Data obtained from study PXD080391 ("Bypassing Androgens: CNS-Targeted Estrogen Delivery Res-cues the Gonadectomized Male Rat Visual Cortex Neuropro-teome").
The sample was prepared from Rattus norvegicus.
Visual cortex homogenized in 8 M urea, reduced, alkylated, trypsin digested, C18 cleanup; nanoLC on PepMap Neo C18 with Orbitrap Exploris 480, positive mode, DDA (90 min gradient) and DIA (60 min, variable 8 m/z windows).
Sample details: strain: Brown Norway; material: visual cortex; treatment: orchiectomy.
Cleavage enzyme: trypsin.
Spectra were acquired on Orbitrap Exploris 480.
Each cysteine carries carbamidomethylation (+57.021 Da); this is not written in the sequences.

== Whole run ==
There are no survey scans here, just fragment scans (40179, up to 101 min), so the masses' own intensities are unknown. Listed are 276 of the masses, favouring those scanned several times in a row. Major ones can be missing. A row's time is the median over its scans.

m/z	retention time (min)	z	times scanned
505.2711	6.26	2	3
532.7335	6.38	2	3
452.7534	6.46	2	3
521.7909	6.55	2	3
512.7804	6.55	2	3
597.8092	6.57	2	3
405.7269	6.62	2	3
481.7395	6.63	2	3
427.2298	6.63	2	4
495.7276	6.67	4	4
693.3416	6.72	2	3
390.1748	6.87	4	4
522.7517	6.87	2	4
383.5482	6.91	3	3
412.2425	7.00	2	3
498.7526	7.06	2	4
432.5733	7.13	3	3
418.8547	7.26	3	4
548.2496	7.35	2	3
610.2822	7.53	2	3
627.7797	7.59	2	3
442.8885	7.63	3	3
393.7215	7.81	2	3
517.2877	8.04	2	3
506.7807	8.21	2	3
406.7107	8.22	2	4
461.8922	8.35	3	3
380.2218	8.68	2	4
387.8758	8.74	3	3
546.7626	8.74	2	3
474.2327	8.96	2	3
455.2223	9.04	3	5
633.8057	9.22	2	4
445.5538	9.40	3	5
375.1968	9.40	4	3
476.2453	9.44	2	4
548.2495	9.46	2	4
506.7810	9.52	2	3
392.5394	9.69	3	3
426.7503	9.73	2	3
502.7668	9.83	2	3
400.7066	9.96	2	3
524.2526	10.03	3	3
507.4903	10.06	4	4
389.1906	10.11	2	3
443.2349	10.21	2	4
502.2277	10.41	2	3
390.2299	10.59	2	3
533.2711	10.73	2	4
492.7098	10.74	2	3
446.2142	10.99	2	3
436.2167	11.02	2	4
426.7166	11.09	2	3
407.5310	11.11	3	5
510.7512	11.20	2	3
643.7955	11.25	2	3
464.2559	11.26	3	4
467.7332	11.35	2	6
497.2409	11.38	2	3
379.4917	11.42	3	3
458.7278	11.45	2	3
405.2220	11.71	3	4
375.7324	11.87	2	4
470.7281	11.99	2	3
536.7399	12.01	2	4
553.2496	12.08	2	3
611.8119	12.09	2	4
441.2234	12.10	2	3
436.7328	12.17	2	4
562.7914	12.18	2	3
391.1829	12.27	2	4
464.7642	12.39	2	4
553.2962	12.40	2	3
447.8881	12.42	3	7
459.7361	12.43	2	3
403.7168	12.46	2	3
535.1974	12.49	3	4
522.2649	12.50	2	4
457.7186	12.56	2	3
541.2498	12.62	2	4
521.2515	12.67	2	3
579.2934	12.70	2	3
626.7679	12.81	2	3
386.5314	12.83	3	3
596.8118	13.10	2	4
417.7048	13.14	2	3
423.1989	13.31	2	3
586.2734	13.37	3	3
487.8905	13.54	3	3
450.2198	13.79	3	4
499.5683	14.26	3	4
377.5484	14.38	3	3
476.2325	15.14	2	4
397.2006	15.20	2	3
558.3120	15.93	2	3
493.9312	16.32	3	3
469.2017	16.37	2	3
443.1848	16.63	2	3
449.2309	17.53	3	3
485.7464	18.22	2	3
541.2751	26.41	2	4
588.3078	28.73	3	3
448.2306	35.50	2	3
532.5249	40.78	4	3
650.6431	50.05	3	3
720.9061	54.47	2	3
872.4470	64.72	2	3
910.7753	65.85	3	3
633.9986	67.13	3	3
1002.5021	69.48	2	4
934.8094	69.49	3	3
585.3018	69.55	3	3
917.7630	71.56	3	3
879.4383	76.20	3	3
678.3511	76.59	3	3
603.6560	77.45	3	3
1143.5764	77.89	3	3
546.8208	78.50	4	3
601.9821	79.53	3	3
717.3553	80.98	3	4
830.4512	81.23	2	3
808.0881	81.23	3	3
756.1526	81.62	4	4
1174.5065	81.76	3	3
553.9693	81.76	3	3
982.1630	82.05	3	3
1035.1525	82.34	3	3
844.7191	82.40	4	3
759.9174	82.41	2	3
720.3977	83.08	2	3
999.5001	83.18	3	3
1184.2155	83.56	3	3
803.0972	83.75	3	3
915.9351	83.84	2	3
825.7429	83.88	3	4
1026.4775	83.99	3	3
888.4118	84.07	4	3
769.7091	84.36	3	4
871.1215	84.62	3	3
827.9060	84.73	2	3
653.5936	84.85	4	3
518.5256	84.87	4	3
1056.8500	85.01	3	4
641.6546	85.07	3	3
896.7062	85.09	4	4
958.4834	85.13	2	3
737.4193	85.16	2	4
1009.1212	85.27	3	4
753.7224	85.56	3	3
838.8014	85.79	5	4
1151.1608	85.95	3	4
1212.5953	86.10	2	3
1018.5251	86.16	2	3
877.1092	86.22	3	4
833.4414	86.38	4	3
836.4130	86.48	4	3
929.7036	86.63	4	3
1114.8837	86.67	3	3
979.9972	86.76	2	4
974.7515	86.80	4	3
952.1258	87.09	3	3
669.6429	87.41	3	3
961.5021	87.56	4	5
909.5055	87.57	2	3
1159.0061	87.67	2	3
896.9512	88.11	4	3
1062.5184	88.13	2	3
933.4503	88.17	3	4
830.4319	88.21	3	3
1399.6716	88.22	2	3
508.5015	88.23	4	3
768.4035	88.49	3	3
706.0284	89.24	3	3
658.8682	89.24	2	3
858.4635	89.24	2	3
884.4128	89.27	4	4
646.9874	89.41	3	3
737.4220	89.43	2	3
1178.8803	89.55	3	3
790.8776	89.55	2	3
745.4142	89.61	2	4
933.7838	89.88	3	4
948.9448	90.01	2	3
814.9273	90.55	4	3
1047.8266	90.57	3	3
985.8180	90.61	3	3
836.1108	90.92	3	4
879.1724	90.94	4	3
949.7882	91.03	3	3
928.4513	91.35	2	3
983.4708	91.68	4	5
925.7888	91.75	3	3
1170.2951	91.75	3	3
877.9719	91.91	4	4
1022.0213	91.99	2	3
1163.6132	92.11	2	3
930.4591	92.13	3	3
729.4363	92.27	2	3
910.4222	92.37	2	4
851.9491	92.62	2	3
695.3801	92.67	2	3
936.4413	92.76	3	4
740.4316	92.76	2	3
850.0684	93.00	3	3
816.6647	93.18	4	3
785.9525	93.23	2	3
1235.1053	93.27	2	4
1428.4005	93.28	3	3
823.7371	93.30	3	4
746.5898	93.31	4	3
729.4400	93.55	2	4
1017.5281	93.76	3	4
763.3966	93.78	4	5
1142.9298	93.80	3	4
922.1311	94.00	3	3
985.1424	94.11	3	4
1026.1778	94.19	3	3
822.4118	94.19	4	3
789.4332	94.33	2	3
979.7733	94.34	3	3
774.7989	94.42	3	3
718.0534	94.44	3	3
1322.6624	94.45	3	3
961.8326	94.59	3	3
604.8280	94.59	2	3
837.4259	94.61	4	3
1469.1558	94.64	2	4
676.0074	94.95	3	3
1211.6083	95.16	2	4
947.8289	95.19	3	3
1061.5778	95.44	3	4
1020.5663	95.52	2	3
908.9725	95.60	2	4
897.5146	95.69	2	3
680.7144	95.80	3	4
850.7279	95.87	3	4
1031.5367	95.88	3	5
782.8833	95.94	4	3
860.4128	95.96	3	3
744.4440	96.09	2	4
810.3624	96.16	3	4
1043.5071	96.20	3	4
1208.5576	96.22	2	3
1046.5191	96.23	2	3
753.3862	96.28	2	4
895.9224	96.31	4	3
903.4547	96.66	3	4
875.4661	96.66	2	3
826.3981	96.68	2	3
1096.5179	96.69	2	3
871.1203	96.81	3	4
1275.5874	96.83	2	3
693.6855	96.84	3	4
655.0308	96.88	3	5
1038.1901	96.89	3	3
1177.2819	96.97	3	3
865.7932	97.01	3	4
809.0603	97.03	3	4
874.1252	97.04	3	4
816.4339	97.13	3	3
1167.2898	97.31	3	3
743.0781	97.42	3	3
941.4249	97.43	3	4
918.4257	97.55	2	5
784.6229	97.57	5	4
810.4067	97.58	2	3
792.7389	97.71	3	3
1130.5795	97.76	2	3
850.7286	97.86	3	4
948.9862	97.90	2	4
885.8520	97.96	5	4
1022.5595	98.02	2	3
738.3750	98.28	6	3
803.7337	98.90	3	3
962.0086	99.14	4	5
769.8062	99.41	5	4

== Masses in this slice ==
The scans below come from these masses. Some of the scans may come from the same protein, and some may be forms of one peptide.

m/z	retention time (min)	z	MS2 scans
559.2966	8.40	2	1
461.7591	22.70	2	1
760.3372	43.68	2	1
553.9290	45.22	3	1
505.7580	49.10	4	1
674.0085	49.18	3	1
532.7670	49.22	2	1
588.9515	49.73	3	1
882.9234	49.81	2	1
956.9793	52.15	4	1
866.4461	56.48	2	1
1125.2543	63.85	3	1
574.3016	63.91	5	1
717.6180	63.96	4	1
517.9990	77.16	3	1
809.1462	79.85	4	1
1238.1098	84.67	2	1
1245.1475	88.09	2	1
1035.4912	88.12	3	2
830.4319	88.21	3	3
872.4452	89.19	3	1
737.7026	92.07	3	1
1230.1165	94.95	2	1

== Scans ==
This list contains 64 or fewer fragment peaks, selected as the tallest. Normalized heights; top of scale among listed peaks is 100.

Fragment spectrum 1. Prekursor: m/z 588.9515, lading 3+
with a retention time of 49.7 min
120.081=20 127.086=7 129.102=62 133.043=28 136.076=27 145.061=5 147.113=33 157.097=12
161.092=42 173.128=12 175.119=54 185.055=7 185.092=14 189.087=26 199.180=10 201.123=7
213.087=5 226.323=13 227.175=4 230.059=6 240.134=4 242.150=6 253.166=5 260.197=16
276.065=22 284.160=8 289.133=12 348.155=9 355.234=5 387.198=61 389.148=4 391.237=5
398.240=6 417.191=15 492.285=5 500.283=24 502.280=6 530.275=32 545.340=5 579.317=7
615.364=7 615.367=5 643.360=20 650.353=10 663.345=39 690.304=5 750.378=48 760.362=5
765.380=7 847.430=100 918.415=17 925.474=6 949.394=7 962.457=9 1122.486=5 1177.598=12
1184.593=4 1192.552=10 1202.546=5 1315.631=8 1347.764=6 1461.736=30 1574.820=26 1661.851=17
Match: CKQLICDPSYIPDR
Confidence: very high
From: Rab GDP dissociation inhibitor alpha (Gdi1, P50398)
Peak annotations: a1+ 133.043, immonium Y 136.076, int. PS-CO 157.097, y1+ 175.119, int. PS 185.092, int. LI-CO 199.180, int. DP 213.087, int. LI 227.175, int. QL 242.150, int. CD 276.065, b2+ 289.133, int. PSY 348.155, int. QLI 355.234, y3+ 387.198, int. ICD 389.148, b3+ 417.191, y4+ 500.283, a4+ 502.280, b4+ 530.275, a5+ 615.364, b5+ 643.360, y5+ 663.345, y6+ 750.378, y7+ 847.430, b7+ 918.415, y8+ 962.457, y9+ 1122.486

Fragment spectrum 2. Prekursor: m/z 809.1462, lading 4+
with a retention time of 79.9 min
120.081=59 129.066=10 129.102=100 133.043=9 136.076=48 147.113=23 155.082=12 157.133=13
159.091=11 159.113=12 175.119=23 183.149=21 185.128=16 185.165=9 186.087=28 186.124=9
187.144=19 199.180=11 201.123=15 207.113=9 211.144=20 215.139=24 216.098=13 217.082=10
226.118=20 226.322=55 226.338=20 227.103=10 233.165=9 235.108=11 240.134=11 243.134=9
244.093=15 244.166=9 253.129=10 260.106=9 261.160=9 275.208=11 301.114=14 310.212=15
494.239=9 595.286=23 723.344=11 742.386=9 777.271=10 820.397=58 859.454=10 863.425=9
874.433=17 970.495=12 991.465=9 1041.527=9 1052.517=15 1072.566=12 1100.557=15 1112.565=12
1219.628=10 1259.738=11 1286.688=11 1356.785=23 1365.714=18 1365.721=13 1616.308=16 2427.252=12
Match: KFLVFVANFDENDPKTFEGVDPQTTSMR selected as M+1
Confidence: low
From: Rab GDP dissociation inhibitor alpha (Gdi1, P50398), if the peptide is right
Peak annotations: immonium F 120.081, y1+ 175.119, b3-H2O++ 186.124, y4+ 494.239, y5+ 595.286, y6+ 723.344, y7+ 820.397, b15-NH3++ 874.433

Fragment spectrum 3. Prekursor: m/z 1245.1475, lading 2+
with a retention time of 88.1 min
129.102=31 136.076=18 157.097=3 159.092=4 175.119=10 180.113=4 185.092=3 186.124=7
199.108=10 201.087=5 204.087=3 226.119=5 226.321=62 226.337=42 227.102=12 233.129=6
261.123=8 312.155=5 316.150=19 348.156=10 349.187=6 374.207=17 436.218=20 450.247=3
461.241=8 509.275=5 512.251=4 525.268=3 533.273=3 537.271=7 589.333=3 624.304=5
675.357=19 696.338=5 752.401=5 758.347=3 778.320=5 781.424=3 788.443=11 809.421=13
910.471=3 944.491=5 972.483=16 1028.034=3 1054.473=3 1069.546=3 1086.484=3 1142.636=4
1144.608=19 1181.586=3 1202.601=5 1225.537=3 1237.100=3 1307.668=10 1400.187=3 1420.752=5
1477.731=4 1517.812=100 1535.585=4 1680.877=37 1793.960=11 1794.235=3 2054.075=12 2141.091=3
Match: YGKSPYLYPLYGLGELPQGFAR
Confidence: very high
From: Rab GDP dissociation inhibitor alpha (Gdi1, P50398) (or a close relative)
Peak annotations: immonium Y 136.076, int. SP-CO 157.097, y1+ 175.119, int. SP 185.092, int. GK 186.124, int. PQ 226.119, int. PY-CO 233.129, int. PY 261.123, int. SPY 348.156, b3+ 349.187, int. PYL 374.207, b4+ 436.218, y4+ 450.247, int. SPYL 461.241, b5+ 533.273, int. PYLY 537.271, y6+ 675.357, b6+ 696.338, a7+ 781.424, y7+ 788.443, b7+ 809.421, a8+ 944.491, b8+ 972.483, b9+ 1069.546, y11+ 1144.608, y12+ 1307.668, y13+ 1420.752, y14+ 1517.812, y15+ 1680.877, y16+ 1793.960, y18+ 2054.075, y19+ 2141.091

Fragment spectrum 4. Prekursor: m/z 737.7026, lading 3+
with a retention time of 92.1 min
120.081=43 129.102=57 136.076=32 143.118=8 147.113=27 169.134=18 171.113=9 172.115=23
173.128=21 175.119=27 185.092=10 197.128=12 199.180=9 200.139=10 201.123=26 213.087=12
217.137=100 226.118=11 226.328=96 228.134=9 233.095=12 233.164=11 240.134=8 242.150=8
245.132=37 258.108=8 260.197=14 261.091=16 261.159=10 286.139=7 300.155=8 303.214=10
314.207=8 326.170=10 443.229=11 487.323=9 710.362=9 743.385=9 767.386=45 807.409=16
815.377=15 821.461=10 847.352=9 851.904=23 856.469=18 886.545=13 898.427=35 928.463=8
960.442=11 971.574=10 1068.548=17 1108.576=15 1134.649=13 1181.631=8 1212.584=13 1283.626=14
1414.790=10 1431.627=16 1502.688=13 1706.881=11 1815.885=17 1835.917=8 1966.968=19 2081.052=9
Match: VPSTETEALASNLMGMFEKR
Confidence: high
From: Rab GDP dissociation inhibitor alpha (Gdi1, P50398)
Peak annotations: immonium F 120.081, a2+ 169.134, y1+ 175.119, b2+ 197.128, int. PST 286.139, y2+ 303.214, y5+ 710.362, y6+ 767.386, b8+ 815.377, y7+ 898.427, b9+ 928.463, y10+ 1212.584, y11+ 1283.626

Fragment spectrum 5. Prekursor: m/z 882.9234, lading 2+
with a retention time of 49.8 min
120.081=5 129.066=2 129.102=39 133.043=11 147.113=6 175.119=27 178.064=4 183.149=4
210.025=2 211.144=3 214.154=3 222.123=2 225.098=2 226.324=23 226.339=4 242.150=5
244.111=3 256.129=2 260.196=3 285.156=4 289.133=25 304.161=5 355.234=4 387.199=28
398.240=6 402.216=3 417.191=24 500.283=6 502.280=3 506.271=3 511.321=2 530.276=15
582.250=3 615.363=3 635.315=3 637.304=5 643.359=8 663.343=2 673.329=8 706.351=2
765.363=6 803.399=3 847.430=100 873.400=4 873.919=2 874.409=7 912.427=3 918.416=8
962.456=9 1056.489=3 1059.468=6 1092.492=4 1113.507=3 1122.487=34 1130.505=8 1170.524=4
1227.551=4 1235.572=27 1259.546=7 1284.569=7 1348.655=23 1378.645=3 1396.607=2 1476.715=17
The same neutral mass as scan 1, at another charge and at about the same time. Shared peaks include scan 1's b7+, y1+, y3+, y4+, y5+, y7+, y8+ and y9+.
Match: CKQLICDPSYIPDR
Confidence: very high
From: Rab GDP dissociation inhibitor alpha (Gdi1, P50398)
Peak annotations: a1+ 133.043, y1+ 175.119, int. IP-CO 183.149, int. IP 211.144, int. QL-CO 214.154, int. QL 242.150, b2+ 289.133, int. QLI 355.234, y3+ 387.199, b3+ 417.191, y4+ 500.283, a4+ 502.280, b4+ 530.276, a5+ 615.363, b5+ 643.359, y5+ 663.343, y7+ 847.430, parent-H2O++ 873.919, parent-NH3++ 874.409, b7+ 918.416, y8+ 962.456, y9+ 1122.487, y10+ 1235.572, y11+ 1348.655, b11+ 1378.645, y12+ 1476.715

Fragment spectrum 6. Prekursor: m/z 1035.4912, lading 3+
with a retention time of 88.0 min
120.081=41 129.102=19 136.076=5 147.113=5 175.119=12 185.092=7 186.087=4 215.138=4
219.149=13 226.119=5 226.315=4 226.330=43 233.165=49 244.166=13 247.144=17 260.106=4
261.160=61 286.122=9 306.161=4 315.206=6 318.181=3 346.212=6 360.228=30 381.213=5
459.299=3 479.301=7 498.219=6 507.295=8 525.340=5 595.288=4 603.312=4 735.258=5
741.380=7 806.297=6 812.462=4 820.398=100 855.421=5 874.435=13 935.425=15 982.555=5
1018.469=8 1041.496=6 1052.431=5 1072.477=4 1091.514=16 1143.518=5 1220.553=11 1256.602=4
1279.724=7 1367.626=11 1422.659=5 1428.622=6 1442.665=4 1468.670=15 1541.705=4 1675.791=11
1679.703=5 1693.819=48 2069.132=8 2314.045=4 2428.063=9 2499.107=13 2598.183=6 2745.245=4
Match: FLVFVANFDENDPKTFEGVDPQTTSMR
Confidence: very high
From: Rab GDP dissociation inhibitor alpha (Gdi1, P50398)
Peak annotations: immonium F 120.081, y1+ 175.119, int. AN 186.087, int. VF-CO 219.149, int. PQ 226.119, a2+ 233.165, int. VF 247.144, b2+ 261.160, y2+ 306.161, int. FVA 318.181, int. VFV 346.212, b3+ 360.228, int. LVFV 459.299, a4+ 479.301, b4+ 507.295, y5+ 595.288, int. PKTFE 603.312, y7+ 820.398, y8+ 935.425, y10+ 1091.514, y11+ 1220.553, y12+ 1367.626, y25++ 1422.659, y13+ 1468.670, y15+ 1693.819, y20+ 2314.045, y21+ 2428.063, y22+ 2499.107, y23+ 2598.183, y24+ 2745.245

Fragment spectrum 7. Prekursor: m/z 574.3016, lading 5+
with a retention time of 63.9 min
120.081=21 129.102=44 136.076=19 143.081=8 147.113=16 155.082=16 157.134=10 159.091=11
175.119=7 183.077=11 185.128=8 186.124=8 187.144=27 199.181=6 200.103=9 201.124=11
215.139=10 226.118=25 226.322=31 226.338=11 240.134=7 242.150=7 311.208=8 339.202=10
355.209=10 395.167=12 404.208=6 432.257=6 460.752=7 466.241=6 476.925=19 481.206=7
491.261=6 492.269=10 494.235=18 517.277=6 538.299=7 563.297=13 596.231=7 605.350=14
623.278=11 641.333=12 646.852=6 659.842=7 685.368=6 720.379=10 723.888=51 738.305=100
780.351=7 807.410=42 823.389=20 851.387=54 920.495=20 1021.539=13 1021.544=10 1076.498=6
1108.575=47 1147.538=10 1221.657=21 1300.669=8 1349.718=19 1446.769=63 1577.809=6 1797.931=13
Match: AQQEAWVEKPSFGKPLEEHLMISGR
Confidence: moderate
From: Rho GTPase-activating protein 44 (Arhgap44, F1LQX4), if the peptide is right
Peak annotations: immonium F 120.081, immonium W 159.091, y1+ 175.119, b2-NH3+ 183.077, b2+ 200.103, y4+ 432.257, y5+ 563.297, y11++ 641.333, y16+ 1797.931

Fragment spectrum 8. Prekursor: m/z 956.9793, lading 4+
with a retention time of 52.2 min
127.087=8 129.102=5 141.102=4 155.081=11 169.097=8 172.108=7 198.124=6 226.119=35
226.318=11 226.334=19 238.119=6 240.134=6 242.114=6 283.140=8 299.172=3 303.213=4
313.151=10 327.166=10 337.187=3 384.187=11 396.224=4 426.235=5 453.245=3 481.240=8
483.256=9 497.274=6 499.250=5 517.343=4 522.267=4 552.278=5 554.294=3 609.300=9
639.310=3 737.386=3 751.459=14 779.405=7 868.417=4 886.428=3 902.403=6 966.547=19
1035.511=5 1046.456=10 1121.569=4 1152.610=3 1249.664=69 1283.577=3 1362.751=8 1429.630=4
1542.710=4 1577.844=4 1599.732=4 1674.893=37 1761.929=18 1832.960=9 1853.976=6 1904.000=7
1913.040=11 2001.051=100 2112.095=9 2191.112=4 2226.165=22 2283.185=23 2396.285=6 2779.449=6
Match: GSPGSIQGTTCPGTQLGPQPAASPSQLPADQSPHTLRK
Confidence: very high
From: Rho GTPase-activating protein 44 (Arhgap44, F1LQX4)
Peak annotations: int. PG-CO 127.087, y1-H2O+ 129.102, int. PA-CO 141.102, int. PG 155.081, int. PA 169.097, int. PQ-CO 198.124, int. PQ 226.119, int. PAA 240.134, b3+ 242.114, int. GPQ 283.140, int. IQG 299.172, y2+ 303.213, int. PSQ 313.151, int. PAAS 327.166, int. PGTQ 384.187, int. QLGP 396.224, int. PSQL 426.235, b6-H2O+ 481.240, int. PGSIQ 483.256, int. PGTQL 497.274, b6+ 499.250, y4+ 517.343, int. PQPAAS 552.278, int. PGTQLG 554.294, b7-H2O+ 609.300, y13-NH3++ 737.386, y6+ 751.459, b10-H2O+ 868.417, b10+ 886.428, y8+ 966.547, b11+ 1046.456, y10+ 1152.610, y11+ 1249.664, b14-H2O+ 1283.577, y12+ 1362.751, b15+ 1429.630, b16+ 1542.710, y14+ 1577.844, b17+ 1599.732, y15+ 1674.893, y16+ 1761.929, y17+ 1832.960, y18+ 1904.000, y19+ 2001.051, y20-NH3+ 2112.095, y21+ 2226.165, y22+ 2283.185, y23+ 2396.285, y27+ 2779.449

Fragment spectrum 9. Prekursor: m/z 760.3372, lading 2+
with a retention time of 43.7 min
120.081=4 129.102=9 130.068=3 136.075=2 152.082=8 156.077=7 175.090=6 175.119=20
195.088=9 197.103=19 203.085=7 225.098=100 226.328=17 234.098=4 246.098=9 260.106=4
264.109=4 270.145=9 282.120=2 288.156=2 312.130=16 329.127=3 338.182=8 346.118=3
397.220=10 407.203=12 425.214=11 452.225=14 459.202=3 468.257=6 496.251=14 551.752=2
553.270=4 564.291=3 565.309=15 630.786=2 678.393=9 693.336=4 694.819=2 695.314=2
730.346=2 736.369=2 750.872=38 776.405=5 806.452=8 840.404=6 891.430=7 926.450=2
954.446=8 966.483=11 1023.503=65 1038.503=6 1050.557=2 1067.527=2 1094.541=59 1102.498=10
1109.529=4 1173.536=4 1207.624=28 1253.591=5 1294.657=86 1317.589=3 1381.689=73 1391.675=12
Match: MAGSAFDFENM[+15.9949]KR
Confidence: high
From: Rab GDP dissociation inhibitor alpha (Gdi1, P50398)
Peak annotations: immonium F 120.081, a2+ 175.090, y1+ 175.119, b2+ 203.085, b3+ 260.106, b4-H2O+ 329.127, y8++ 551.752, y4+ 564.291, y10++ 630.786, y5+ 693.336, y12++ 694.819, y6-CH4SO+ 776.405, y6+ 840.404, y7-CH4SO+ 891.430, y8-CH4SO+ 1038.503, y8+ 1102.498, y9-CH4SO+ 1109.529, y9+ 1173.536, y11-CH4SO+ 1253.591, y11+ 1317.589

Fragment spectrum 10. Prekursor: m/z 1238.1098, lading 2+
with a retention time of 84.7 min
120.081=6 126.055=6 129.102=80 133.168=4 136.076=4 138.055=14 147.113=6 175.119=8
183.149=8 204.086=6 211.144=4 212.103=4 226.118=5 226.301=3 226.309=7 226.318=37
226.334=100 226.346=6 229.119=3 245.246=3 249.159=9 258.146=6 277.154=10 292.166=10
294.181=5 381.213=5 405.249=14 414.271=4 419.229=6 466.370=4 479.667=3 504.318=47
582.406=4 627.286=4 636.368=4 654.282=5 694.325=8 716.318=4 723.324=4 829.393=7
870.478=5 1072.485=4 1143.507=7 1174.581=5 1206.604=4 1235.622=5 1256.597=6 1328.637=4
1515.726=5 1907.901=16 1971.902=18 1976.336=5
Match: IYKVPSTETEALASNLMGM[+15.9949]FEK
Confidence: moderate
Other candidates: IYKVPSTETEALASNLM[+15.9949]GMFEK - very low
From: Rab GDP dissociation inhibitor alpha (Gdi1, P50398)
Peak annotations, assuming the first: immonium F 120.081, y1-H2O+ 129.102, immonium Y 136.076, y1+ 147.113, a2+ 249.159, y2-H2O+ 258.146, b2+ 277.154, b3+ 405.249, b4+ 504.318, y5+ 627.286, y6-CH4SO+ 694.325, y9+ 1072.485, y10+ 1143.507, y11+ 1256.597, y18-CH4SO+ 1907.901, y18+ 1971.902

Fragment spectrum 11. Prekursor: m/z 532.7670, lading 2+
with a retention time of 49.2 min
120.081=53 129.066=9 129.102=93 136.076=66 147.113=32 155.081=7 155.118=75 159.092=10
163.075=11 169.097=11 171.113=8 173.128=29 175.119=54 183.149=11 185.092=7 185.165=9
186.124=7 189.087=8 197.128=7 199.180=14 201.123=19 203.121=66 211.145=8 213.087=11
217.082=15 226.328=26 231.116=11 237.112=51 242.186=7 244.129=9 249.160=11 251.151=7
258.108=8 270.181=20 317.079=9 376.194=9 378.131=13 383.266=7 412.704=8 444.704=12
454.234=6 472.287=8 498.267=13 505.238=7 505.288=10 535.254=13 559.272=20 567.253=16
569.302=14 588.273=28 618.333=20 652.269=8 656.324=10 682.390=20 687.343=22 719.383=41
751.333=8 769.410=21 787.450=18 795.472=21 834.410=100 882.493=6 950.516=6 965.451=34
Match: VMDTSWVAR
Confidence: high
From: Rho GTPase-activating protein 44 (Arhgap44, F1LQX4)
Peak annotations: immonium W 159.092, y1+ 175.119, a2+ 203.121, b2+ 231.116, y5+ 618.333, y6+ 719.383, y7+ 834.410, y8+ 965.451

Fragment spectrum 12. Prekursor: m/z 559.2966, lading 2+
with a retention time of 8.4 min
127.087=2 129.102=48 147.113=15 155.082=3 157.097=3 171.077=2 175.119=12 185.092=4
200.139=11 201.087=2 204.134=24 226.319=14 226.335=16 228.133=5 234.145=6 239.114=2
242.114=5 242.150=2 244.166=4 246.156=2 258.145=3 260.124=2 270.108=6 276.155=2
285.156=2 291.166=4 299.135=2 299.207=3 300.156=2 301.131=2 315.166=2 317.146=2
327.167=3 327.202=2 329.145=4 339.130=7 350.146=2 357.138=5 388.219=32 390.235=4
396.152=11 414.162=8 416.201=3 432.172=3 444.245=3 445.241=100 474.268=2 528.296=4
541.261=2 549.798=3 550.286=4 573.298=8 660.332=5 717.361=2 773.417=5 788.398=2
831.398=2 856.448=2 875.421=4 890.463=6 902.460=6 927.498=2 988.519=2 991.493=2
Match: SKELSPGSGQK
Confidence: high
From: Rho GTPase-activating protein 44 (Arhgap44, F1LQX4)
Peak annotations: y1-H2O+ 129.102, y1+ 147.113, y2-NH3+ 258.145, y3-NH3+ 315.166, b3-H2O+ 327.167, parent-H2O++ 550.286, y6+ 573.298, y7+ 660.332, y8+ 773.417, y9+ 902.460
Likely also present: KAM[+15.9949]EAVAAQGK [z=2] - b2+ 200.139, y2+ 204.134, y5+ 474.268, b7+ 717.361, b8+ 788.398, y10+ 991.493

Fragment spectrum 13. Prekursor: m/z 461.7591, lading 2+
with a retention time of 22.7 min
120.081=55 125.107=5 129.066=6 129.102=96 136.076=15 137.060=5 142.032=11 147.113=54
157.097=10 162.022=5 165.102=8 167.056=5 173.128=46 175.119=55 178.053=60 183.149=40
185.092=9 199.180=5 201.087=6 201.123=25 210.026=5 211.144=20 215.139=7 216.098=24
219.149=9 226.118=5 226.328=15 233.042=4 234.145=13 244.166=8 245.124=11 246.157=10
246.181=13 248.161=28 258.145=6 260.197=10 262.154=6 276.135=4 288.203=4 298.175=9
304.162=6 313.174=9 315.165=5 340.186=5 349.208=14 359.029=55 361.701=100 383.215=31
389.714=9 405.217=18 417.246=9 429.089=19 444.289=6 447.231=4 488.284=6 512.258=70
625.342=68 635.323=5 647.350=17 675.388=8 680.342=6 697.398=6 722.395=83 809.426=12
Match: LSPLEHAR
Confidence: very high
From: Rho GTPase-activating protein 44 (Arhgap44, F1LQX4)
Peak annotations: int. SP-CO 157.097, a2+ 173.128, y1+ 175.119, int. PL-CO 183.149, int. SP 185.092, b2+ 201.123, int. PL 211.144, y2+ 246.157, b3+ 298.175, y5++ 313.174, int. PLE 340.186, y6++ 361.701, y3+ 383.215, y7++ 405.217, y4+ 512.258, y5+ 625.342, y6+ 722.395, y7+ 809.426

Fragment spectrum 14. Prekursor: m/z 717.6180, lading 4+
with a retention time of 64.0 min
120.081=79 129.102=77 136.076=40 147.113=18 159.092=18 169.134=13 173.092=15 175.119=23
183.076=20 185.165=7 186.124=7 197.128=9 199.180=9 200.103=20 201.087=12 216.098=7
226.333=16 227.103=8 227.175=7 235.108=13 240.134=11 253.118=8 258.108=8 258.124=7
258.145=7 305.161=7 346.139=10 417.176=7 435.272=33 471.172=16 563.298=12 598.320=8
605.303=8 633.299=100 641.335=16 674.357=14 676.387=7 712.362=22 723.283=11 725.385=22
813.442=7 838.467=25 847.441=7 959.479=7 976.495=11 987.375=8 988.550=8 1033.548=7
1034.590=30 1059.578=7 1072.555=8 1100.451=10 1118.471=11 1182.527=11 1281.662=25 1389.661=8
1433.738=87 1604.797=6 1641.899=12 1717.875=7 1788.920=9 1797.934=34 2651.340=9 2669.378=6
Match: AQQEAWVEKPSFGKPLEEHLMISGR
Confidence: high
From: Rho GTPase-activating protein 44 (Arhgap44, F1LQX4)
Peak annotations: immonium F 120.081, immonium W 159.092, y1+ 175.119, b2-NH3+ 183.076, b2+ 200.103, int. ISG-H2O 240.134, int. ISG 258.145, y5+ 563.298, y11++ 641.335, y6+ 676.387, y13-NH3++ 725.385, y7+ 813.442, y22+++ 847.441, y11+ 1281.662, y16+ 1797.934, y23-NH3+ 2651.340

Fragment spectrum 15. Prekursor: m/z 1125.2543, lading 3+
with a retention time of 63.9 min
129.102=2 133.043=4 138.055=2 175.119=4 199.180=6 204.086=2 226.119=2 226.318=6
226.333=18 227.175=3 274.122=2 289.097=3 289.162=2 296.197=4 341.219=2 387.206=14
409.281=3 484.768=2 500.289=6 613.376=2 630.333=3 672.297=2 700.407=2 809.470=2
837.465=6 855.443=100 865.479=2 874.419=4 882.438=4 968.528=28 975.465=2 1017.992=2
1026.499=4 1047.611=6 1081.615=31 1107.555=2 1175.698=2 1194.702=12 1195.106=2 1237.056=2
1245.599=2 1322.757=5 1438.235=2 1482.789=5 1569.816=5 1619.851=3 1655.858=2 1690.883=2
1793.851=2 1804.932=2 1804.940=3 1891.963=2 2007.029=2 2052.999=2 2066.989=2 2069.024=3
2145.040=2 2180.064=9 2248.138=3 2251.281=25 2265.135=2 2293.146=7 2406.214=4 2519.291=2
Match: IICILSHPIKNTNDANSCQIIIPQNQVNR
Confidence: very high
From: Rab GDP dissociation inhibitor alpha (Gdi1, P50398)
Peak annotations: immonium C(cam) 133.043, y1+ 175.119, a2+ 199.180, int. PQ 226.119, b2+ 227.175, int. IC 274.122, int. CQ 289.097, y2+ 289.162, b3+ 387.206, y8++ 484.768, b4+ 500.289, b5+ 613.376, y5+ 630.333, b6+ 700.407, a7+ 809.470, b7+ 837.465, y7+ 855.443, y8+ 968.528, b18-NH3++ 1017.992, b18++ 1026.499, b9+ 1047.611, y9+ 1081.615, b10+ 1175.698, y10+ 1194.702, b21-NH3++ 1195.106, y11+ 1322.757, y12+ 1482.789, y13+ 1569.816, b14+ 1619.851, b15+ 1690.883, b16+ 1804.940, b17+ 1891.963, y18-H2O+ 2066.989, b19+ 2180.064, a20+ 2265.135, b20+ 2293.146, b21+ 2406.214, b22+ 2519.291

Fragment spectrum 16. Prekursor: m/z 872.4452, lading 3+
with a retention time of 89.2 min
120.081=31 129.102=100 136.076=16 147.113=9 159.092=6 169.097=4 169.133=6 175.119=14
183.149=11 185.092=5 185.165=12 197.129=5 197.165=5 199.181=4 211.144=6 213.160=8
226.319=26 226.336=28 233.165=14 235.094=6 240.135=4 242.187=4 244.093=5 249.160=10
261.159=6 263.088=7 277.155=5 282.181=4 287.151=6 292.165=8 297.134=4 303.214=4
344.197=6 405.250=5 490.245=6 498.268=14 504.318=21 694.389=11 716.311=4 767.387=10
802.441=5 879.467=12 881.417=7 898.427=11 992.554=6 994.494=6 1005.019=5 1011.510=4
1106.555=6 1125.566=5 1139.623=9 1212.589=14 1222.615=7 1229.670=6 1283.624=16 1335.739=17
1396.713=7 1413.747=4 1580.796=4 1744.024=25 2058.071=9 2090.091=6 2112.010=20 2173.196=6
Against scan 4, this peptide measures about 404.23 Da heavier. Shared peaks include that scan's y1+, y2+, y6+, y7+, y10+ and y11+.
Match: IYKVPSTETEALASNLMGMFEKR
Confidence: very high
From: Rab GDP dissociation inhibitor alpha (Gdi1, P50398)
Peak annotations: immonium F 120.081, immonium Y 136.076, y1+ 175.119, a2+ 249.160, b2+ 277.155, y2+ 303.214, b3+ 405.250, b4+ 504.318, y6+ 767.387, y7+ 898.427, y8-NH3+ 994.494, y8+ 1011.510, y10+ 1212.589, y11+ 1283.624, y12+ 1396.713, y19+ 2112.010
Likely also present: MMFPVFLGQPVPPER [z=2] - b2+ 263.088, y4+ 498.268, y6+ 694.389, y8+ 879.467, y9+ 992.554, y10+ 1139.623, y12+ 1335.739

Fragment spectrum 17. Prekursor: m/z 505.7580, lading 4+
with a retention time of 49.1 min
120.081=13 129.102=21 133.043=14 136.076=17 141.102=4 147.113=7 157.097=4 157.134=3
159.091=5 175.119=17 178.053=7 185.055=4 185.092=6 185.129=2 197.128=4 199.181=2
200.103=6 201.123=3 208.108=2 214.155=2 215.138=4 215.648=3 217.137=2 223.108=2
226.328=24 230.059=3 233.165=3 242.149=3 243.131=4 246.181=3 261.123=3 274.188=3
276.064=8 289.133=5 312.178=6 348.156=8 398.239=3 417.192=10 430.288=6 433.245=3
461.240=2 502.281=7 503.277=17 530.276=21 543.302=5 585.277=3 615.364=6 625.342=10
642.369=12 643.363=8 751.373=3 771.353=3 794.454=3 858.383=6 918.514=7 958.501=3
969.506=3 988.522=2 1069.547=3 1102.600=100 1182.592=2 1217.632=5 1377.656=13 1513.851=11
Relative to scan 1, this peptide measures about 255.17 Da heavier. Recurring here: scan 1's b2+, b3+, b4+, b5+ and y1+. Moved by the same mass: scan 1's y3+ to 642.369 (y5+ here), y5+ to 918.514 (y7+ here), y7+ to 1102.600 (y9+ here), y8+ to 1217.632 (y10+ here), y9+ to 1377.656 (y11+ here).
Match: CKQLICDPSYIPDRVR
Confidence: very high
From: Rab GDP dissociation inhibitor alpha (Gdi1, P50398)
Peak annotations: a1+ 133.043, immonium Y 136.076, int. PS-CO 157.097, y1+ 175.119, int. PS 185.092, int. QL-CO 214.155, y3++ 215.648, int. QL 242.149, y2+ 274.188, int. CD 276.064, b2+ 289.133, int. PSY 348.156, b3+ 417.192, y3+ 430.288, int. PSYI 461.240, a4+ 502.281, y8++ 503.277, b4+ 530.276, a5+ 615.364, y5+ 642.369, b5+ 643.363, y7+ 918.514, y8-NH3+ 988.522, y9+ 1102.600, y10+ 1217.632, y11+ 1377.656

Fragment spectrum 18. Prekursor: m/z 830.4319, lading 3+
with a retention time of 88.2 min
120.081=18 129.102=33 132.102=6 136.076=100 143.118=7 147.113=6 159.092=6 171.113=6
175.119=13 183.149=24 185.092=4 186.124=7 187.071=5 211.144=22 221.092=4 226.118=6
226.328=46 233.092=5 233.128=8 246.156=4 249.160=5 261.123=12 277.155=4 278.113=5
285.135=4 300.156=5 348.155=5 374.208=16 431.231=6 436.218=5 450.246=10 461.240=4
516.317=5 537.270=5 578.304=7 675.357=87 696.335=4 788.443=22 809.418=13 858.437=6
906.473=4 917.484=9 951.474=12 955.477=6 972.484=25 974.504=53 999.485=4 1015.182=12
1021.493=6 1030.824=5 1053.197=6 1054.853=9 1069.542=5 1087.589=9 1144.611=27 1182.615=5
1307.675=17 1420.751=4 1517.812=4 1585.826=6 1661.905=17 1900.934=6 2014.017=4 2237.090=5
The same neutral mass as scan 3, at another charge and at about the same time. The peaks in common include scan 3's y1+, y4+, y6+, y7+, y11+, y12+, y13+ and y14+.
Match: YGKSPYLYPLYGLGELPQGFAR
Confidence: very high
From: Rab GDP dissociation inhibitor alpha (Gdi1, P50398) (or a close relative)
Peak annotations: immonium F 120.081, immonium Y 136.076, int. GL-CO 143.118, int. GL 171.113, y1+ 175.119, int. PL-CO 183.149, int. SP 185.092, int. GK 186.124, int. GE 187.071, int. PL 211.144, b2+ 221.092, int. PQ 226.118, int. PY-CO 233.128, y2+ 246.156, int. YL-CO 249.160, int. PY 261.123, int. YL 277.155, int. LGE 300.156, int. SPY 348.155, int. PYL 374.208, int. PLYG 431.231, b4+ 436.218, y4+ 450.246, int. SPYL 461.240, int. PYLY 537.270, y5+ 578.304, y6+ 675.357, b6+ 696.335, y7+ 788.443, b7+ 809.418, y8+ 917.484, b8+ 972.484, y9+ 974.504, b9+ 1069.542, y10+ 1087.589, y11+ 1144.611, b10+ 1182.615, y12+ 1307.675, y13+ 1420.751, y14+ 1517.812

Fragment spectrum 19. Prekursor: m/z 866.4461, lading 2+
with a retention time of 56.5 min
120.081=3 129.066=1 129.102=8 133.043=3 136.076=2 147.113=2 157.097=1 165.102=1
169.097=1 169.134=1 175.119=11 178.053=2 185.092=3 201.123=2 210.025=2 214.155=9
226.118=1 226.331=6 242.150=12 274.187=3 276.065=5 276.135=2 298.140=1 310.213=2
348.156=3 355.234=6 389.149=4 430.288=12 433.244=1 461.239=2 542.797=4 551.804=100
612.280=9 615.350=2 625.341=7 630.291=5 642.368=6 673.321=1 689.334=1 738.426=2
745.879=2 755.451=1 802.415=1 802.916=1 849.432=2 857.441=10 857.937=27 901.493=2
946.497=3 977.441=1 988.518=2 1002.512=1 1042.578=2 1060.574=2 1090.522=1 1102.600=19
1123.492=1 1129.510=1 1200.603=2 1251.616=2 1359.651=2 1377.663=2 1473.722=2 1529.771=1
Compared with scan 17, this peptide measures about 288.13 Da lighter. Recurring here: that scan's y1+, y2+, y3+, y5+, y9+ and y11+. Moved by the same mass: scan 17's b4+ to 242.150 (b2+ here), b5+ to 355.234 (b3+ here).
Match: QLICDPSYIPDRVR
Confidence: very high
From: Rab GDP dissociation inhibitor alpha (Gdi1, P50398)
Peak annotations: immonium C(cam) 133.043, immonium Y 136.076, int. PS-CO 157.097, y1+ 175.119, int. PS 185.092, a2+ 214.155, b2+ 242.150, y2+ 274.187, int. CD 276.065, int. PSY 348.156, b3+ 355.234, int. ICD 389.149, y3+ 430.288, int. PSYI 461.239, y9-H2O++ 542.797, y9++ 551.804, b5-H2O+ 612.280, y5-NH3+ 625.341, b5+ 630.291, y5+ 642.368, int. PSYIPD 673.321, y11++ 689.334, y6-NH3+ 738.426, y12++ 745.879, y6+ 755.451, y13++ 802.415, y13++ isotope 802.916, parent-H2O++ 857.441, parent-NH3++ 857.937, y7-NH3+ 901.493, b8+ 977.441, y8-NH3+ 988.518, b9+ 1090.522, y9+ 1102.600, y10-NH3+ 1200.603, y11-H2O+ 1359.651, y11+ 1377.663, y12-NH3+ 1473.722

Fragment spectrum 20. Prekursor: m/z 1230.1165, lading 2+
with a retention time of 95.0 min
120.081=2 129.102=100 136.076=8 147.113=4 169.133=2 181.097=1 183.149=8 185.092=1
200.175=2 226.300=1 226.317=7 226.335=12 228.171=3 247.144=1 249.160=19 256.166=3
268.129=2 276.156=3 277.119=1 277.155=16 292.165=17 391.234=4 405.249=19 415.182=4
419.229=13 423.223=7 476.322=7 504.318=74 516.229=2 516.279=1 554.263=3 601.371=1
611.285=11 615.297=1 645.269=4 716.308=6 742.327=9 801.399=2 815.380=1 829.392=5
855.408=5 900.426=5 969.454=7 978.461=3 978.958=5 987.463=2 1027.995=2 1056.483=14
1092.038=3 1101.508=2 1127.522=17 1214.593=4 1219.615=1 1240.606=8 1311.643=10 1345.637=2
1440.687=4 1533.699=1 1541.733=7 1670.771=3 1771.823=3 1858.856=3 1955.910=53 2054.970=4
Against scan 16, this peptide measures about 156.10 Da lighter. The peaks in common include scan 16's b2+, b3+ and b4+. Moved by the same mass: scan 16's y6+ to 611.285 (y5+ here), y7+ to 742.327 (y6+ here), y8+ to 855.408 (y7+ here), y10+ to 1056.483 (y9+ here), y11+ to 1127.522 (y10+ here).
Match: IYKVPSTETEALASNLMGMFEK
Confidence: very high
From: Rab GDP dissociation inhibitor alpha (Gdi1, P50398)
Peak annotations: immonium F 120.081, y1-H2O+ 129.102, immonium Y 136.076, y1+ 147.113, int. PS 185.092, int. KV-CO 200.175, int. KV 228.171, a2+ 249.160, int. ALA 256.166, y2+ 276.156, int. FE 277.119, b2+ 277.155, int. YK 292.165, int. YKV 391.234, b3+ 405.249, int. PSTE 415.182, y3+ 423.223, a4+ 476.322, b4+ 504.318, int. PSTET 516.229, y4+ 554.263, b5+ 601.371, y5+ 611.285, int. PSTETE 645.269, y6+ 742.327, y7+ 855.408, y8+ 969.454, y18++ 978.461, y18++ isotope 978.958, y19++ 1027.995, y9+ 1056.483, y20++ 1092.038, y10+ 1127.522, b11+ 1219.615, y11+ 1240.606, y12+ 1311.643, y13+ 1440.687, y14+ 1541.733, y15+ 1670.771, y16+ 1771.823, y17+ 1858.856, y18+ 1955.910, y19+ 2054.970

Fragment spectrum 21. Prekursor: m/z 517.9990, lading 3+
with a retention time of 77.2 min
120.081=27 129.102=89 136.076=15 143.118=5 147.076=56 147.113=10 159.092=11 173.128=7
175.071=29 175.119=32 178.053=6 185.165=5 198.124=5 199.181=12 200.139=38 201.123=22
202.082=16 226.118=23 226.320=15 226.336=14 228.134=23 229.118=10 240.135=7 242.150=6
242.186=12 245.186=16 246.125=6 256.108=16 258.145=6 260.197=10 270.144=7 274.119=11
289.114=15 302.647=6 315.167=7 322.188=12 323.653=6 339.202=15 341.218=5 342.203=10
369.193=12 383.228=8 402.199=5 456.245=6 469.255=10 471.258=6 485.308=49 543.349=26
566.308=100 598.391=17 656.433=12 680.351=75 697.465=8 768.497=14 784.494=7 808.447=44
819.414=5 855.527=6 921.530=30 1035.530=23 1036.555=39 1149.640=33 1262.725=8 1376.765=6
Match: KSLTLLQAVLPQIK
Confidence: high
From: Rho GTPase-activating protein 44 (Arhgap44, F1LQX4)
Peak annotations: y1-H2O+ 129.102, y1+ 147.113, b2-H2O+ 198.124, y2-H2O+ 242.186, y2+ 260.197, y4+ 485.308, b5+ 543.349, y5+ 598.391, b6+ 656.433, y6+ 697.465, y7+ 768.497, b7+ 784.494, b8+ 855.527
Likely also present: SSNLLDLKNPFFR [z=3] - b2+ 175.071, y1+ 175.119, b3+ 289.114, y2+ 322.188, b4+ 402.199, y3+ 469.255, y4+ 566.308, y5+ 680.351, y6+ 808.447, y7+ 921.530, y8+ 1036.555, y9+ 1149.640, y10+ 1262.725, y11+ 1376.765

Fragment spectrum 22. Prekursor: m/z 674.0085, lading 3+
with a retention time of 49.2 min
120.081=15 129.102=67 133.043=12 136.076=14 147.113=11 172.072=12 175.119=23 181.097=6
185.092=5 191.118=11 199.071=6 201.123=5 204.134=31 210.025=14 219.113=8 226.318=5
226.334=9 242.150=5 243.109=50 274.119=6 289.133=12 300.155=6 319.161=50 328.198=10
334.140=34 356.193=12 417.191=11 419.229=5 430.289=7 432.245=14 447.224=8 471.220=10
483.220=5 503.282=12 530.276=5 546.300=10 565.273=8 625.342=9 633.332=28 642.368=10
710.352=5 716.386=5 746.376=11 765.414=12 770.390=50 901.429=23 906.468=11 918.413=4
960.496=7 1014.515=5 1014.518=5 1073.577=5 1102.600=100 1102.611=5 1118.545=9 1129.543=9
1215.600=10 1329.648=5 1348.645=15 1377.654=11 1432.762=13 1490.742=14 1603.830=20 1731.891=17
Same neutral mass as scan 17, at another charge and at about the same time. Shared peaks include scan 17's b3+, b4+, y1+, y3+, y5+, y8++, y9+ and y11+.
Match: CKQLICDPSYIPDRVR
Confidence: very high
From: Rab GDP dissociation inhibitor alpha (Gdi1, P50398)
Peak annotations: a1+ 133.043, immonium Y 136.076, y1+ 175.119, b2+ 289.133, b3+ 417.191, y3+ 430.289, y8++ 503.282, b4+ 530.276, y5+ 642.368, b7+ 918.413, y9+ 1102.600, y11+ 1377.654, y12+ 1490.742, y13+ 1603.830, y14+ 1731.891
Likely also present: AFDLMHSGNSIR [z=2] - b2+ 219.113, b3+ 334.140, b4+ 447.224, y5+ 546.300, y6+ 633.332, y7+ 770.390, y8+ 901.429, y9+ 1014.515, y10+ 1129.543

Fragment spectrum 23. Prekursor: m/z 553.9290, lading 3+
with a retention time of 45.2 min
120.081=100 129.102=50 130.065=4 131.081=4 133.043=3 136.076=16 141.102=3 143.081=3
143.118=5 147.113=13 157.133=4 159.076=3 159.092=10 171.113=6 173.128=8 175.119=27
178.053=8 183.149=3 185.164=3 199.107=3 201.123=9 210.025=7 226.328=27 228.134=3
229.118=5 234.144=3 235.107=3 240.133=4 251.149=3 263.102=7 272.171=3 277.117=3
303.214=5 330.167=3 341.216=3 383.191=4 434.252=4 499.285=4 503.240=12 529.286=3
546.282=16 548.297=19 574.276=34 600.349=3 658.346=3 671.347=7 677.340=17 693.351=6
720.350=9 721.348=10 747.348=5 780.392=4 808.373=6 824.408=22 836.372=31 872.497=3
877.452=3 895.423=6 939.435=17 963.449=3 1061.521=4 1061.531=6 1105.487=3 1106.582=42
Match: RMAGSAFDFENMKR
Confidence: very high
From: Rab GDP dissociation inhibitor alpha (Gdi1, P50398)
Peak annotations: immonium F 120.081, int. SA-CO 131.081, int. SA 159.076, y1+ 175.119, int. FD-CO 235.107, int. FD 263.102, int. FE 277.117, y2+ 303.214, y5-H2O++ 330.167, y3+ 434.252, b5+ 503.240, a6+ 546.282, y4+ 548.297, b6+ 574.276, y5+ 677.340, a7+ 693.351, b7+ 721.348, a8+ 808.373, y6+ 824.408, b8+ 836.372, y7+ 939.435

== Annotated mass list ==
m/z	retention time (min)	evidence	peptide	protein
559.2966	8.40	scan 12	SKELSPGSGQK	Arhgap44
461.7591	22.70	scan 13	LSPLEHAR	Arhgap44
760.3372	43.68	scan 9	MAGSAFDFENM[+15.9949]KR	Gdi1
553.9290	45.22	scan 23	RMAGSAFDFENMKR	Gdi1
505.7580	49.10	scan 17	CKQLICDPSYIPDRVR	Gdi1
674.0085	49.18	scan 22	CKQLICDPSYIPDRVR	Gdi1
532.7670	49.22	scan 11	VMDTSWVAR	Arhgap44
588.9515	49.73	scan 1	CKQLICDPSYIPDR	Gdi1
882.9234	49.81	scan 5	CKQLICDPSYIPDR	Gdi1
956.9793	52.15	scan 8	GSPGSIQGTTCPGTQLGPQPAASPSQLPADQSPHTLRK	Arhgap44
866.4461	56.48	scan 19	QLICDPSYIPDRVR	Gdi1
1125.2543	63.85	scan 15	IICILSHPIKNTNDANSCQIIIPQNQVNR	Gdi1
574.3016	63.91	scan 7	AQQEAWVEKPSFGKPLEEHLMISGR (uncertain)	Arhgap44, if the peptide is right
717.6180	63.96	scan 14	AQQEAWVEKPSFGKPLEEHLMISGR	Arhgap44
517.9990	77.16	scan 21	KSLTLLQAVLPQIK	Arhgap44
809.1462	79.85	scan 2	KFLVFVANFDENDPKTFEGVDPQTTSMR selected as M+1 (uncertain)	Gdi1, if the peptide is right
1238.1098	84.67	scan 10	IYKVPSTETEALASNLMGM[+15.9949]FEK (site uncertain)	Gdi1
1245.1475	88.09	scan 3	YGKSPYLYPLYGLGELPQGFAR	Gdi1 (or a close relative)
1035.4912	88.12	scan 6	FLVFVANFDENDPKTFEGVDPQTTSMR	Gdi1
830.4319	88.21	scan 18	YGKSPYLYPLYGLGELPQGFAR	Gdi1 (or a close relative)
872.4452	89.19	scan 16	IYKVPSTETEALASNLMGMFEKR	Gdi1
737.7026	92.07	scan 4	VPSTETEALASNLMGMFEKR	Gdi1
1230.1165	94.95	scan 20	IYKVPSTETEALASNLMGMFEK	Gdi1

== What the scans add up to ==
- Scans 1, 3, 4, 5, 6, 9, 10, 15, 16, 17, 18, 19, 20, 22 and 23: 11 peptides of Rab GDP dissociation inhibitor alpha (Gdi1, P50398). These scans cover residues 116-138, 143-169, 219-240, 277-292, 300-328 and 423-436 of its 447 residues. 1 of the peptides could also come from a close relative. Scan 2 may belong here too.
- Scans 8, 11, 12, 13, 14 and 21: 6 peptides of Rho GTPase-activating protein 44 (Arhgap44, F1LQX4). These scans cover residues 228-266, 519-527, 594-642 and 788-795 of its 814 residues. Scan 7 may belong here too.